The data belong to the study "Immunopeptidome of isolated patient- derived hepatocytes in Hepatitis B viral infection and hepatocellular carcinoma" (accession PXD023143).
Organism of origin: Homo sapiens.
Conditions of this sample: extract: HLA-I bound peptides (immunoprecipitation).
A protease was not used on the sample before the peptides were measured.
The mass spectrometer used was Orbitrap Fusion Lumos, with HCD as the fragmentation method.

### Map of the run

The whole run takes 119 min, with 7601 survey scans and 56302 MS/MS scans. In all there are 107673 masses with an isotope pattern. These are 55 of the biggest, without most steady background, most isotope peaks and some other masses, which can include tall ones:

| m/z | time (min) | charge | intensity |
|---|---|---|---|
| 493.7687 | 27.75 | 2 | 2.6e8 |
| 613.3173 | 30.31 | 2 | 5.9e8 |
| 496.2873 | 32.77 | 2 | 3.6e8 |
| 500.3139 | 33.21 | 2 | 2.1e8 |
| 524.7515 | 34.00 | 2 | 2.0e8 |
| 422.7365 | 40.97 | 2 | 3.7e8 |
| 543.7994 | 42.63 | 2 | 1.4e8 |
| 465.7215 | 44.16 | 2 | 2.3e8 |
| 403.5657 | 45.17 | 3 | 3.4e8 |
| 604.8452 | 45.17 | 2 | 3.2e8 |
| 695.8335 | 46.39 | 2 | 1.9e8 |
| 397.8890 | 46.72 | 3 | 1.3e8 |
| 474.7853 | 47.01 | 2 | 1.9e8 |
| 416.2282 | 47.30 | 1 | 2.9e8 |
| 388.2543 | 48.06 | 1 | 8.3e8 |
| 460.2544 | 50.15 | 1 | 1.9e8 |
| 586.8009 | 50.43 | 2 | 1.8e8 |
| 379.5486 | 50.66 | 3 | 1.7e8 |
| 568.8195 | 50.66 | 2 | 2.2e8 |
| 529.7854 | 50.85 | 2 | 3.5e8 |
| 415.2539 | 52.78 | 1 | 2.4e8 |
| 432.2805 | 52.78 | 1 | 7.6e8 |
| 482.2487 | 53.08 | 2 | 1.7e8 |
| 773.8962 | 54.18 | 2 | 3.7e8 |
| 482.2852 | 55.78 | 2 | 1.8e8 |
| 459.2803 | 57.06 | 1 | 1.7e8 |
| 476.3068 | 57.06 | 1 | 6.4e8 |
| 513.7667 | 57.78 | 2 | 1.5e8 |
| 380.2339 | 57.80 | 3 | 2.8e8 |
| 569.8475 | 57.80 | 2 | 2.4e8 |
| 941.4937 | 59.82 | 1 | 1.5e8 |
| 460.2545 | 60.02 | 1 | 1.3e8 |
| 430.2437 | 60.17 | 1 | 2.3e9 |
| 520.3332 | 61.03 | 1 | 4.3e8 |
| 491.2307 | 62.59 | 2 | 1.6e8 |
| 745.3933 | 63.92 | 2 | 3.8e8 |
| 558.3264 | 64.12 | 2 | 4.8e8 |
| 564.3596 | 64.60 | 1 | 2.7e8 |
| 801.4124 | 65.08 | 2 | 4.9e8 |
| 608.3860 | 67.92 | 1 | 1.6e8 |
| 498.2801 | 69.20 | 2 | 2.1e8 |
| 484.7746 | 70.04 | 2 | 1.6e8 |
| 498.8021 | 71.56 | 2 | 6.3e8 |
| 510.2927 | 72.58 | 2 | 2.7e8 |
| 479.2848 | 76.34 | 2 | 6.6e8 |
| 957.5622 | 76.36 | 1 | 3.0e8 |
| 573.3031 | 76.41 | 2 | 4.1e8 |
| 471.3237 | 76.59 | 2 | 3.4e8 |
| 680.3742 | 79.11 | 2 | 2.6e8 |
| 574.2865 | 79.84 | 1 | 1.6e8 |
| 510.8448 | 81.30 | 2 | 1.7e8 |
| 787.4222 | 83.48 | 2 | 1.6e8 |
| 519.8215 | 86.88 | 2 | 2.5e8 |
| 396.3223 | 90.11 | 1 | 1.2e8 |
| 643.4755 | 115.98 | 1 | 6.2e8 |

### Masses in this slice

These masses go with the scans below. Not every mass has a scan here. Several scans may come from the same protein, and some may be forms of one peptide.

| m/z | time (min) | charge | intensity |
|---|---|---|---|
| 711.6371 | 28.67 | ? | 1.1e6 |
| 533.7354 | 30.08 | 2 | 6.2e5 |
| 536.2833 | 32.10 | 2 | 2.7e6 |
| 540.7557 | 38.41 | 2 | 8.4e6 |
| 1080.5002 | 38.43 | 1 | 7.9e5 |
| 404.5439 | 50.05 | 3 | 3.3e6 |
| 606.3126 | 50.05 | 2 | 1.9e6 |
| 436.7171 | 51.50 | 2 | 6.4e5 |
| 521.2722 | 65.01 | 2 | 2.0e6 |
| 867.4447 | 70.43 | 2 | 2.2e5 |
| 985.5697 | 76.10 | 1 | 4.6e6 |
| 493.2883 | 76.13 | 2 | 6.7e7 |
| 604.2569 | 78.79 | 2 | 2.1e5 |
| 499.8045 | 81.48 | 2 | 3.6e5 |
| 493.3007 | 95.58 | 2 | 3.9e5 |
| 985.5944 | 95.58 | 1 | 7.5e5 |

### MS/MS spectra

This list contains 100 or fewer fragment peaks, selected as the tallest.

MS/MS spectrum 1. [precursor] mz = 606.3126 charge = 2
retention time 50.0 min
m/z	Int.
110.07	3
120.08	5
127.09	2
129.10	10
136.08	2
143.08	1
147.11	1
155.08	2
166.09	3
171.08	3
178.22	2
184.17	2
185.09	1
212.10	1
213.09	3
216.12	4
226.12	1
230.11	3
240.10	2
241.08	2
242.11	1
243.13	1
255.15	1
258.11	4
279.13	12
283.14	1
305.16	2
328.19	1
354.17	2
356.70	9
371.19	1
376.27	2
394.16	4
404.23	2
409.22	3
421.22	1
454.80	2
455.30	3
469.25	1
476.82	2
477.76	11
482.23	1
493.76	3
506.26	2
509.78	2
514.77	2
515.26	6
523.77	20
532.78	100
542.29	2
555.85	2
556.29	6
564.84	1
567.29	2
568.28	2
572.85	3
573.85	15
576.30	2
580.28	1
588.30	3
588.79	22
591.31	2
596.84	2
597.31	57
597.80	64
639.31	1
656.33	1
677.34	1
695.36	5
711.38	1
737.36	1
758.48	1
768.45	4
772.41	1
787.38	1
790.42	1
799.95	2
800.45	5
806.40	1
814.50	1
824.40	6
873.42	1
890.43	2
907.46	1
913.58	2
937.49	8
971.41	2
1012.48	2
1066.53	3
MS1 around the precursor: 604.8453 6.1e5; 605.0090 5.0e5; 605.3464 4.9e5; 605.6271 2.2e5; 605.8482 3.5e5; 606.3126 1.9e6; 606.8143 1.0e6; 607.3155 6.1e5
Proposed sequence: QELERFSRF [confident, 99%]
What each peak is: y1 = 166.09, y3 = 409.22, y4 = 556.29, y5²⁺ = 356.70, y6²⁺ = 421.22, y7²⁺ = 477.76, y8²⁺ = 542.29, b2 = 258.11, b3 = 371.19, b5 = 656.33, b7 = 890.43, b8²⁺ = 523.77, y2-NH3 = 305.16, y5-NH3 = 695.36, y6-NH3 = 824.40, y7-NH3 = 937.49, y7-NH3²⁺ = 469.25, y8-NH3 = 1066.53, b2-H2O = 240.10, b2-NH3 = 241.08, b3-NH3 = 354.17, b4-H2O = 482.23, b5-NH3 = 639.31, b7-NH3 = 873.42, b8-H2O²⁺ = 514.77, b8-NH3²⁺ = 515.26, a2 = 230.11, parent-H2O²⁺ = 597.31, parent-NH3²⁺ = 597.80, int(EL) = 243.13, imm(F) = 120.08

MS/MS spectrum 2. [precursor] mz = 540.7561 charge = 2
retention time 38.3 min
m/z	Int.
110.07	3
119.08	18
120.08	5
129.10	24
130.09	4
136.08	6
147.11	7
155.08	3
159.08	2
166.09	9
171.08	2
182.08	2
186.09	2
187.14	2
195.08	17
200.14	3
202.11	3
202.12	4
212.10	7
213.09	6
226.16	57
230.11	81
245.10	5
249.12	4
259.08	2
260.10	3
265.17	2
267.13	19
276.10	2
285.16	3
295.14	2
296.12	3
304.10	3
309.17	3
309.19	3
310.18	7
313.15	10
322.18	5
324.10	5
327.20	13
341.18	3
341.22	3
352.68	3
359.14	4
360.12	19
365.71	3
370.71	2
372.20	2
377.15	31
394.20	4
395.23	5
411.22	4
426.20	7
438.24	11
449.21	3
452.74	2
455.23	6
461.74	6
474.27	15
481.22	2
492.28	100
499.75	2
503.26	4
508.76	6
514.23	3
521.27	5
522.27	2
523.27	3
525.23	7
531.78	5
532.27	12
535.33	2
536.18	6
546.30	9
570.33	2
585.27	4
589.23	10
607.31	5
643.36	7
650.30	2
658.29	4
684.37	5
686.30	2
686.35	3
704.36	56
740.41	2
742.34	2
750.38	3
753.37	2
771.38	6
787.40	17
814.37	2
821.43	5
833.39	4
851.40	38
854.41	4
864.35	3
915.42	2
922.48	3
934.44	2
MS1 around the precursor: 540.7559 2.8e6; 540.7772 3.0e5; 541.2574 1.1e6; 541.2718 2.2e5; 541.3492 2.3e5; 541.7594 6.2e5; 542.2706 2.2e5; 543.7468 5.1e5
Proposed sequence: TQM[Oxidation]PDPKTF [confident, 99%]
What each peak is: y1 = 166.09, y2 = 267.13, y3 = 395.23, y4 = 492.28, y5 = 607.31, y6 = 704.36, y6²⁺ = 352.68, y7 = 851.40, y7²⁺ = 426.20, b2 = 230.11, b3 = 377.15, b5 = 589.23, b7 = 814.37, b8 = 915.42, y2-H2O = 249.12, y4-H2O = 474.27, y6-H2O = 686.35, y7-CH4SO = 787.40, y7-H2O = 833.39, y7-CH4SO²⁺ = 394.20, y8-H2O²⁺ = 481.22, b2-H2O = 212.10, b2-NH3 = 213.09, b3-CH4SO = 313.15, b3-H2O = 359.14, b3-NH3 = 360.12, b5-CH4SO = 525.23, b7-CH4SO = 750.38, b8-H2O²⁺ = 449.21, a2 = 202.12, parent-CH4SO²⁺ = 508.76, int(PK) = 226.16, int(M[Oxidation]P) = 245.10, int(QM[Oxidation]) = 276.10, int(PKT-H2O) = 309.19, int(PKT) = 327.20, int(DPK) = 341.18, int(PDPK) = 438.24, imm(F) = 120.08

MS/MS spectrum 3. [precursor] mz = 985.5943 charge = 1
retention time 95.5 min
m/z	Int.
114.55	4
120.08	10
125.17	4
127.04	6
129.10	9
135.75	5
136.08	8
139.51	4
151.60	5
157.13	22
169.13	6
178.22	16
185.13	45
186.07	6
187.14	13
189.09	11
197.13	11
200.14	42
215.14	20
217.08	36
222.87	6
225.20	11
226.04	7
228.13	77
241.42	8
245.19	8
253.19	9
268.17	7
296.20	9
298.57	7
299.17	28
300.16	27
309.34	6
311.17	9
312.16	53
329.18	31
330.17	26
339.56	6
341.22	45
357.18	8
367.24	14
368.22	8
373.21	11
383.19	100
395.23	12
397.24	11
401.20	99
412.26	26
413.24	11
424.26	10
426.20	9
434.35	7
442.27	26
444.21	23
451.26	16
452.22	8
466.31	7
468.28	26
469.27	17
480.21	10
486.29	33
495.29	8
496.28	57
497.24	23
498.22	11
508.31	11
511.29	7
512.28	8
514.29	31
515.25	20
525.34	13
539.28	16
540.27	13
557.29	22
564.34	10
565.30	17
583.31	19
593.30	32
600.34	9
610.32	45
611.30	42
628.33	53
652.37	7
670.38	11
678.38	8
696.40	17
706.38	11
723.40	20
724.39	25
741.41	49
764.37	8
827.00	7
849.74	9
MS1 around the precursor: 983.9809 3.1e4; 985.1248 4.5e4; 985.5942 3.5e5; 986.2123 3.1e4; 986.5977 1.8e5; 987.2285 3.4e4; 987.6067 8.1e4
Proposed sequence: ALDTINILL [confident, 99%]
What each peak is: y2 = 245.19, b2 = 185.13, b3 = 300.16, b4 = 401.20, b5 = 514.29, b6 = 628.33, b7 = 741.41, b4-H2O = 383.19, b5-H2O = 496.28, b6-H2O = 610.32, b6-NH3 = 611.30, b7-H2O = 723.40, b7-NH3 = 724.39, a2 = 157.13, a4 = 373.21, a5 = 486.29, a6 = 600.34, int(TIN-H2O) = 311.17, int(LDT-H2O) = 312.16, int(TIN) = 329.18, int(LDT) = 330.17, int(INI) = 341.22, int(TINI) = 442.27, int(DTIN) = 444.21

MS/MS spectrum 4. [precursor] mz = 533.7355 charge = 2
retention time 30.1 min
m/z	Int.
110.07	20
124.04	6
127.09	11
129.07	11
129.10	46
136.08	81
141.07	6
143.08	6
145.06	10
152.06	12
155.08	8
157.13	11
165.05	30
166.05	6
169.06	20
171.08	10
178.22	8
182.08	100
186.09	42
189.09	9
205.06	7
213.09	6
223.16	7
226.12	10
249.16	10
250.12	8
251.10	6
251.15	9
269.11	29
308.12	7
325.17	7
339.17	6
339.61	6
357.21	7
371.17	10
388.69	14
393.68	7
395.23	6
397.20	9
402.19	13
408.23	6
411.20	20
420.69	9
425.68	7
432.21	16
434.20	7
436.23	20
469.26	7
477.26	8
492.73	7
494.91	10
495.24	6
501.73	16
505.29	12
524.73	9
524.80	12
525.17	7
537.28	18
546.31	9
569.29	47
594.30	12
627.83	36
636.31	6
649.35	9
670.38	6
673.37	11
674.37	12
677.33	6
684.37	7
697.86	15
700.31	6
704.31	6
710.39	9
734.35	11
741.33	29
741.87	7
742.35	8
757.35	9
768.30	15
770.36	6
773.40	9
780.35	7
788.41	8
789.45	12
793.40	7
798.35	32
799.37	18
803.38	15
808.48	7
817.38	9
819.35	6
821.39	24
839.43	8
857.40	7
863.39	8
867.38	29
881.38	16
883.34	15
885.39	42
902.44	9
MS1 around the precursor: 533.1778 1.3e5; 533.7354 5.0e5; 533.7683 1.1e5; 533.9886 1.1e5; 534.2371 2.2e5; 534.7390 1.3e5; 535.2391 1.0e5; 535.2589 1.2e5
Proposed sequence: GQIHTGM[Oxidation]GSY [confident, 99%]
What each peak is: y1 = 182.08, y2 = 269.11, y7 = 768.30, y8 = 881.38, b2 = 186.09, b4 = 436.23, b5 = 537.28, b6 = 594.30, b7 = 741.33, b7²⁺ = 371.17, b8 = 798.35, b9 = 885.39, y2-H2O = 251.10, y3-H2O = 308.12, y8-CH4SO = 817.38, b2-NH3 = 169.06, b7-CH4SO = 677.33, b8-CH4SO = 734.35, b8-H2O = 780.35, b9-CH4SO = 821.39, b9-H2O = 867.38, b9-H2O²⁺ = 434.20, a4 = 408.23, a8 = 770.36, a9 = 857.40, parent-H2O²⁺ = 524.73, imm(H) = 110.07, imm(Y) = 136.08

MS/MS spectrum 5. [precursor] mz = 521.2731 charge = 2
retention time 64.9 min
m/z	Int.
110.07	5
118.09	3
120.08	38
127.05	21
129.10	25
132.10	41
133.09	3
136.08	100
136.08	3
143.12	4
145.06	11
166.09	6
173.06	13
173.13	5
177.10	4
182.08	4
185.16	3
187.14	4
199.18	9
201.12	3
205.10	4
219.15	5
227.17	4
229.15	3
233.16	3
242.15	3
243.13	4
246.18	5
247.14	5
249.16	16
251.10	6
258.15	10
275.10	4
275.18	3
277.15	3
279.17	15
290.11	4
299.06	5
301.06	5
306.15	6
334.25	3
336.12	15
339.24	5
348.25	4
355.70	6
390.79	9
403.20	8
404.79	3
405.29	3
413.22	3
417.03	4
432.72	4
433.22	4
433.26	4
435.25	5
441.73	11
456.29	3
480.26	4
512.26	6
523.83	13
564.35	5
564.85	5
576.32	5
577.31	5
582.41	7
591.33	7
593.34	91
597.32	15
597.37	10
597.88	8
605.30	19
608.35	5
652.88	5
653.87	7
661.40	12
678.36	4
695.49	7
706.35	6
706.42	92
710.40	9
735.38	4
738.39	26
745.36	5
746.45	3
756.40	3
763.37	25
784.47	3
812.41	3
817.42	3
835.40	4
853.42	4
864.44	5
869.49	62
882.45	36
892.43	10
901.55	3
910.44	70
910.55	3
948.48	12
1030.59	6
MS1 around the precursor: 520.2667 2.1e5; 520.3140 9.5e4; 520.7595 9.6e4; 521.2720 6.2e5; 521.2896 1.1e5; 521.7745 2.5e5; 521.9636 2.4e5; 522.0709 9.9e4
Proposed sequence: GDYIRTGFI [confident, 99%]
What each peak is: y1 = 132.10, y2 = 279.17, y5 = 593.34, y6 = 706.42, y7 = 869.49, y7²⁺ = 435.25, b2 = 173.06, b3 = 336.12, b5 = 605.30, b6 = 706.35, b7 = 763.37, b8 = 910.44, y5-NH3 = 576.32, b7-H2O = 745.36, b8-H2O = 892.43, a2 = 145.06, a5 = 577.31, a6 = 678.36, a7 = 735.38, a8 = 882.45, parent-H2O²⁺ = 512.26, int(GF-CO) = 177.10, int(GF) = 205.10, int(YI-CO) = 249.16, int(YI) = 277.15, int(TGF) = 306.15, int(YIR) = 433.26, imm(F) = 120.08, imm(Y) = 136.08

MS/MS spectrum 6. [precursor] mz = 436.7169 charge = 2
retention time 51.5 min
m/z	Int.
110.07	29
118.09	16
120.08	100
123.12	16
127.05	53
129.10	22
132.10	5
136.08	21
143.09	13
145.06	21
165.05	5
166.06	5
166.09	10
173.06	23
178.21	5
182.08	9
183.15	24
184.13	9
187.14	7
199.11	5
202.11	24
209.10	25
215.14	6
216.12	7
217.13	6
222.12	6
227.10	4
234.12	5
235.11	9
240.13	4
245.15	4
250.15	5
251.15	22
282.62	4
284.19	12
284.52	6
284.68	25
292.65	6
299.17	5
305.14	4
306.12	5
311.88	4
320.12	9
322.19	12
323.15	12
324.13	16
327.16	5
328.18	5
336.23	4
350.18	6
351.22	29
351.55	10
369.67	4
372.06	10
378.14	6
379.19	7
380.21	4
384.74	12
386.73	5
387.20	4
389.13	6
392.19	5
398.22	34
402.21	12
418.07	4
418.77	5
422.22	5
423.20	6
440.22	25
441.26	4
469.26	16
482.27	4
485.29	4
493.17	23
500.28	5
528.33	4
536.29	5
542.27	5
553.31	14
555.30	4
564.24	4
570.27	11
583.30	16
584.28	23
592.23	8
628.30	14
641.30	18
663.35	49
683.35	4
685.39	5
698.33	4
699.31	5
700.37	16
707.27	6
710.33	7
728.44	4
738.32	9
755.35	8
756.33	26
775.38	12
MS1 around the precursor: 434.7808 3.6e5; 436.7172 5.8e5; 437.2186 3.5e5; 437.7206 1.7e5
Proposed sequence: GDFIHANV [confident, 99%]
What each peak is: y1 = 118.09, y4 = 440.22, y5 = 553.31, y6 = 700.37, b2 = 173.06, b3 = 320.12, b5 = 570.27, b6 = 641.30, b7 = 755.35, y4-H2O = 422.22, y4-NH3 = 423.20, y5-NH3 = 536.29, y6-NH3 = 683.35, b7-NH3 = 738.32, b7-NH3²⁺ = 369.67, a2 = 145.06, a5 = 542.27, int(IHA) = 322.19, int(HAN) = 323.15, int(FIH) = 398.22, int(FIHA) = 469.26, imm(H) = 110.07, imm(F) = 120.08

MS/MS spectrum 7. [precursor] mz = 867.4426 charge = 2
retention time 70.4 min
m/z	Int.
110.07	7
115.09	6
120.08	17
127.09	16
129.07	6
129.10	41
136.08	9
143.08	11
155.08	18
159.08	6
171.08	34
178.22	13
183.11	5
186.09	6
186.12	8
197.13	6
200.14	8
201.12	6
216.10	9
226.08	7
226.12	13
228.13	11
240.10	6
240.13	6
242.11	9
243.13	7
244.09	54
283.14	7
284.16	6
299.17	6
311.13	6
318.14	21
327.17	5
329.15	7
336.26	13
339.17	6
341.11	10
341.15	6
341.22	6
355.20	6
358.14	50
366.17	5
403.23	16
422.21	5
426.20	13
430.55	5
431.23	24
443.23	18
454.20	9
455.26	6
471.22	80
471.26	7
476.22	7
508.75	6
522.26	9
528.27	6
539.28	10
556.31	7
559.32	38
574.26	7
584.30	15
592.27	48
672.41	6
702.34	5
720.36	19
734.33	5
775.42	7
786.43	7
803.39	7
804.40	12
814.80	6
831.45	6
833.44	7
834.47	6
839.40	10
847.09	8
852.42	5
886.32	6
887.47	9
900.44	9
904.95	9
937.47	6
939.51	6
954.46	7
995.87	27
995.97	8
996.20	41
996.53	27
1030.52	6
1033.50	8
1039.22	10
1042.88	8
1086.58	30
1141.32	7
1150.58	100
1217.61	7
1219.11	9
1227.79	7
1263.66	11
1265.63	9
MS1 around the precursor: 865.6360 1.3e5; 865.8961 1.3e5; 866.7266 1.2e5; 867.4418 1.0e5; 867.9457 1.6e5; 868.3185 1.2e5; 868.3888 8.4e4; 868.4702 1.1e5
Proposed sequence: NENLLPGYLKPETM[Oxidation]V [confident, 99%]
What each peak is: y3 = 366.17, y5 = 592.27, y6 = 720.36, y7 = 833.44, y10 = 1150.58, y11 = 1263.66, b2 = 244.09, b3 = 358.14, b4 = 471.22, b5 = 584.30, y2-CH4SO = 201.12, y5-CH4SO = 528.27, y5-H2O = 574.26, y10-CH4SO = 1086.58, b2-H2O = 226.08, b3-NH3 = 341.11, b4-NH3 = 454.20, a2 = 216.10, a4 = 443.23, a5 = 556.31, int(PGY) = 318.14, int(NLL) = 341.22, int(KPE) = 355.20, int(LPGY) = 431.23, int(PGYLK) = 559.32, imm(Y) = 136.08

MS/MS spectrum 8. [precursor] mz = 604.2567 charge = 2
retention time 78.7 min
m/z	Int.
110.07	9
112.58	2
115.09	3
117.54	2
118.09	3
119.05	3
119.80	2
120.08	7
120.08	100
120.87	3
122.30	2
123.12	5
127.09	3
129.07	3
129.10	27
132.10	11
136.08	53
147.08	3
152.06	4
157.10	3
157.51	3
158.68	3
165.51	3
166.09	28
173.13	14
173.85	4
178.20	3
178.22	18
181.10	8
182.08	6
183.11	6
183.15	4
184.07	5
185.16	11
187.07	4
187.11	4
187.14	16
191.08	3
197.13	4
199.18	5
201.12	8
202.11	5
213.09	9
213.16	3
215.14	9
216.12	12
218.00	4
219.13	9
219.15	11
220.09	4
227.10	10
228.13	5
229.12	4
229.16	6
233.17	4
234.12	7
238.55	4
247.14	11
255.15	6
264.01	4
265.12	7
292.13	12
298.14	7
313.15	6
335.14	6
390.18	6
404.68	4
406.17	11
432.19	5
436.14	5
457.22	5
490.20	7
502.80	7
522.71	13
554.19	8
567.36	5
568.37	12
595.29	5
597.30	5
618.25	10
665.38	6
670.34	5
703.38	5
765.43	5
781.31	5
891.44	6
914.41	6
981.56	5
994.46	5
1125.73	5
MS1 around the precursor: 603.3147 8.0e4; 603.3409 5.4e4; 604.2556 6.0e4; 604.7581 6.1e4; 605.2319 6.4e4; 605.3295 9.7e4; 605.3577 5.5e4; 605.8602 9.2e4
Proposed sequence: YQNPDYNFF [confident, 99%]
What each peak is: y1 = 166.09, y2 = 313.15, b2 = 292.13, b3 = 406.17, b5 = 618.25, b6 = 781.31, int(NPDY) = 490.20, imm(F) = 120.08, imm(Y) = 136.08

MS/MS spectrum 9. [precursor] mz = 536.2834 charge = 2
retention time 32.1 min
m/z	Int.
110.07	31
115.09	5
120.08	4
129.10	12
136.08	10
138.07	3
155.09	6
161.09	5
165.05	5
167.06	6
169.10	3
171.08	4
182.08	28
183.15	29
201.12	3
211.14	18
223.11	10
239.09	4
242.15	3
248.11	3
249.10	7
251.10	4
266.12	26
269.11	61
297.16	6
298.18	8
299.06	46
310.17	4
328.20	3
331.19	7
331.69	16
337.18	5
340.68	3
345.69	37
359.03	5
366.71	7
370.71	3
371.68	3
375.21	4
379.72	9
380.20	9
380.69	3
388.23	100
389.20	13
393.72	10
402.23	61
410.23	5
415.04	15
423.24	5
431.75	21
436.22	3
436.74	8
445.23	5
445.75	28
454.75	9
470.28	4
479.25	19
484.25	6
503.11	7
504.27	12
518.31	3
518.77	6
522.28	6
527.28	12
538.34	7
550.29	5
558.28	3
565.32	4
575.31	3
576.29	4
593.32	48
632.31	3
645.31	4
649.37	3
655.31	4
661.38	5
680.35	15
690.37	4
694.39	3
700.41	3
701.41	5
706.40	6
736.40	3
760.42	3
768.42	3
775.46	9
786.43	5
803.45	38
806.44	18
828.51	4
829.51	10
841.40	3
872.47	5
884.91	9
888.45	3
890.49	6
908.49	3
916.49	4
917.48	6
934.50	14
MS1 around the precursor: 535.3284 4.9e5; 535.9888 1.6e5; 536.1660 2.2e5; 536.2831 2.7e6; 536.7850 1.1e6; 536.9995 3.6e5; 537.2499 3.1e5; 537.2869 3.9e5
Proposed sequence: HQKQAPISY [confident, 99%]
What each peak is: y1 = 182.08, y2 = 269.11, y4 = 479.25, y5 = 550.29, y7 = 806.44, y8 = 934.50, b2 = 266.12, b4 = 522.28, b5 = 593.32, b5²⁺ = 297.16, b6 = 690.37, b6²⁺ = 345.69, b7 = 803.45, b7²⁺ = 402.23, b8 = 890.49, b8²⁺ = 445.75, y2-H2O = 251.10, y8-H2O = 916.49, y8-NH3 = 917.48, b2-H2O = 248.11, b2-NH3 = 249.10, b4-H2O = 504.27, b5-H2O = 575.31, b5-NH3 = 576.29, b6-NH3²⁺ = 337.18, b7-NH3 = 786.43, b7-NH3²⁺ = 393.72, b8-H2O = 872.47, b8-H2O²⁺ = 436.74, a5 = 565.32, a7 = 775.46, parent-H2O²⁺ = 527.28, int(AP) = 169.10, int(PI-CO) = 183.15, int(IS) = 201.12, int(PI) = 211.14, int(PIS) = 298.18, int(KQA) = 328.20, imm(H) = 110.07, imm(Y) = 136.08

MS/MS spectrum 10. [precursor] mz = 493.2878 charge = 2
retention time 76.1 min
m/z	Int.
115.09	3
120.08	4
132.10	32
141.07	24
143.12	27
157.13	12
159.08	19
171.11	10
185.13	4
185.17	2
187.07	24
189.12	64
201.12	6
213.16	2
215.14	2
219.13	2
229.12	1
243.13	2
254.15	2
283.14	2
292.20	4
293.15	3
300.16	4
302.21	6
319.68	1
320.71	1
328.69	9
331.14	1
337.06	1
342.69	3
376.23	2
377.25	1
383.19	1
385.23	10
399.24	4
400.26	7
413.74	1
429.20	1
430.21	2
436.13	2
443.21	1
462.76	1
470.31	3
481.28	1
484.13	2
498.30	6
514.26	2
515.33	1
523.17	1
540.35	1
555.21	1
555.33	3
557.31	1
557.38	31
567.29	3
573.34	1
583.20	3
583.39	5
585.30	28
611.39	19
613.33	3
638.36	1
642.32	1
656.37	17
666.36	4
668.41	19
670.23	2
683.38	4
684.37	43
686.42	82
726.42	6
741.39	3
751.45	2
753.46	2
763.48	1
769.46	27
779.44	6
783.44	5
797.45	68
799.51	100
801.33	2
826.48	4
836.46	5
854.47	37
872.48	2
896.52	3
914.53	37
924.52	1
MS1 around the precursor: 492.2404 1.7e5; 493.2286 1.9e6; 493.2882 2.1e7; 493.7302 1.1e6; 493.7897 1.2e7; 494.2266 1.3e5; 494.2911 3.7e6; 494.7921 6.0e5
Proposed sequence: ADLERVLGL [confident, 99%]
What each peak is: y1 = 132.10, y2 = 189.12, y3 = 302.21, y5 = 557.38, y6 = 686.42, y7 = 799.51, y7²⁺ = 400.26, y8 = 914.53, b2 = 187.07, b3 = 300.16, b4 = 429.20, b5 = 585.30, b5²⁺ = 293.15, b6 = 684.37, b6²⁺ = 342.69, b7 = 797.45, b8 = 854.47, y2-H2O = 171.11, y5-NH3 = 540.35, y6-H2O = 668.41, y8-H2O = 896.52, b5-H2O = 567.29, b6-H2O = 666.36, b7-H2O = 779.44, b8-H2O = 836.46, a2 = 159.08, a5 = 557.31, a6 = 656.37, a7 = 769.46, a8 = 826.48, int(VL-CO) = 185.17, int(DL-CO) = 201.12, int(VL) = 213.16, int(LE-CO) = 215.14, int(DL) = 229.12, int(LE) = 243.13, int(LER) = 399.24, int(LERV) = 498.30, int(DLER) = 514.26

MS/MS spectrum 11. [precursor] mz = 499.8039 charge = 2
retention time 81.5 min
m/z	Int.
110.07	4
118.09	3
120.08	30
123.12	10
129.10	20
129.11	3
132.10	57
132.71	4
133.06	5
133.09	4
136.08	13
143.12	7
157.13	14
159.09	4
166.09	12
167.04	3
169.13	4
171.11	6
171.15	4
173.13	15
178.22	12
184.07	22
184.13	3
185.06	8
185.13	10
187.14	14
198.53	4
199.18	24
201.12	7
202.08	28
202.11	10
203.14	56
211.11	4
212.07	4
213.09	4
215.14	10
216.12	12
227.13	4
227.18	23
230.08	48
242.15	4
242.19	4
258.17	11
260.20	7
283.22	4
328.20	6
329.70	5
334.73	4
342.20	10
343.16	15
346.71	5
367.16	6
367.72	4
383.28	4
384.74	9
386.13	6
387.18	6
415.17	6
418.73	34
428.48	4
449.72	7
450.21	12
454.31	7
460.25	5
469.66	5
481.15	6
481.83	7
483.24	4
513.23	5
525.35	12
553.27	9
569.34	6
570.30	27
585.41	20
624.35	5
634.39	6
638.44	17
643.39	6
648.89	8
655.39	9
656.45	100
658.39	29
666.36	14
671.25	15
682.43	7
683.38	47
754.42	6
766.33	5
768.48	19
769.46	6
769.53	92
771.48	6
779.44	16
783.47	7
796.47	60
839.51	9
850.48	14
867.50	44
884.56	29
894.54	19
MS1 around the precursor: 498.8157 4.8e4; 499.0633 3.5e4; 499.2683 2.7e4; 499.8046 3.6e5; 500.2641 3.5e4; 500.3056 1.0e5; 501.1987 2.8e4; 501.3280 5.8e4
Proposed sequence: NDLARILAL [confident, 99%]
What each peak is: y1 = 132.10, y2 = 203.14, y5 = 585.41, y6 = 656.45, y7 = 769.53, y8 = 884.56, b2 = 230.08, b3 = 343.16, b5 = 570.30, b6 = 683.38, b6²⁺ = 342.20, b7 = 796.47, b8 = 867.50, y2-H2O = 185.13, b2-H2O = 212.07, b5-NH3 = 553.27, b6-NH3 = 666.36, b7-NH3 = 779.44, b8-NH3 = 850.48, a2 = 202.08, a6 = 655.39, a7 = 768.48, a8 = 839.51, int(IL-CO) = 199.18, int(IL) = 227.18, int(RIL) = 383.28, int(LARI) = 454.31

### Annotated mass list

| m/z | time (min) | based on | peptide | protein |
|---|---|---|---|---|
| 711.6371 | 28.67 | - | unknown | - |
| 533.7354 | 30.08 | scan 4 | GQIHTGM[Oxidation]GSY | ARID1A |
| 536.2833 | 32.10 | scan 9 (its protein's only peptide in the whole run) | HQKQAPISY | RND1 (rests on one peptide) |
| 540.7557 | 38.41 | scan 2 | TQM[Oxidation]PDPKTF | ZNF706 |
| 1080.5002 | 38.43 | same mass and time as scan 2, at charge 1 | TQM[Oxidation]PDPKTF | ZNF706 |
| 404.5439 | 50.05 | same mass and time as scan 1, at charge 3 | QELERFSRF | SHROOM1 |
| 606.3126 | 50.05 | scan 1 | QELERFSRF | SHROOM1 |
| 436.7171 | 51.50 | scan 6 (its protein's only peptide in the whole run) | GDFIHANV | METTL14 (rests on one peptide) |
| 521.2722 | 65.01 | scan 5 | GDYIRTGFI | DKC1 |
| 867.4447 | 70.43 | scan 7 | NENLLPGYLKPETM[Oxidation]V | LACTB |
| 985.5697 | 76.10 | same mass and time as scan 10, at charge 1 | ADLERVLGL | SHROOM1 |
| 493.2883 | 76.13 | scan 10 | ADLERVLGL | SHROOM1 |
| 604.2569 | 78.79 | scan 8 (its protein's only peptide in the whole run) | YQNPDYNFF | ST6GAL1 (rests on one peptide) |
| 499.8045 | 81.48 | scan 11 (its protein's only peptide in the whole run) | NDLARILAL | SCGN (rests on one peptide) |
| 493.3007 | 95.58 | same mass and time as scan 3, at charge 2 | ALDTINILL | ARID1A (or a close relative) |
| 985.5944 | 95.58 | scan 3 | ALDTINILL | ARID1A (or a close relative) |

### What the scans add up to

- Scans 1 and 10: 2 peptides of Protein Shroom1 (SHROOM1, Q2M3G4). These scans cover residues 697-705 and 707-715 of its 852 residues.
- Scans 3 and 4: 2 peptides of AT-rich interactive domain-containing protein 1A (ARID1A, O14497). These scans cover residues 779-788 and 1687-1695 of its 2285 residues. 1 of the peptides could also come from a close relative.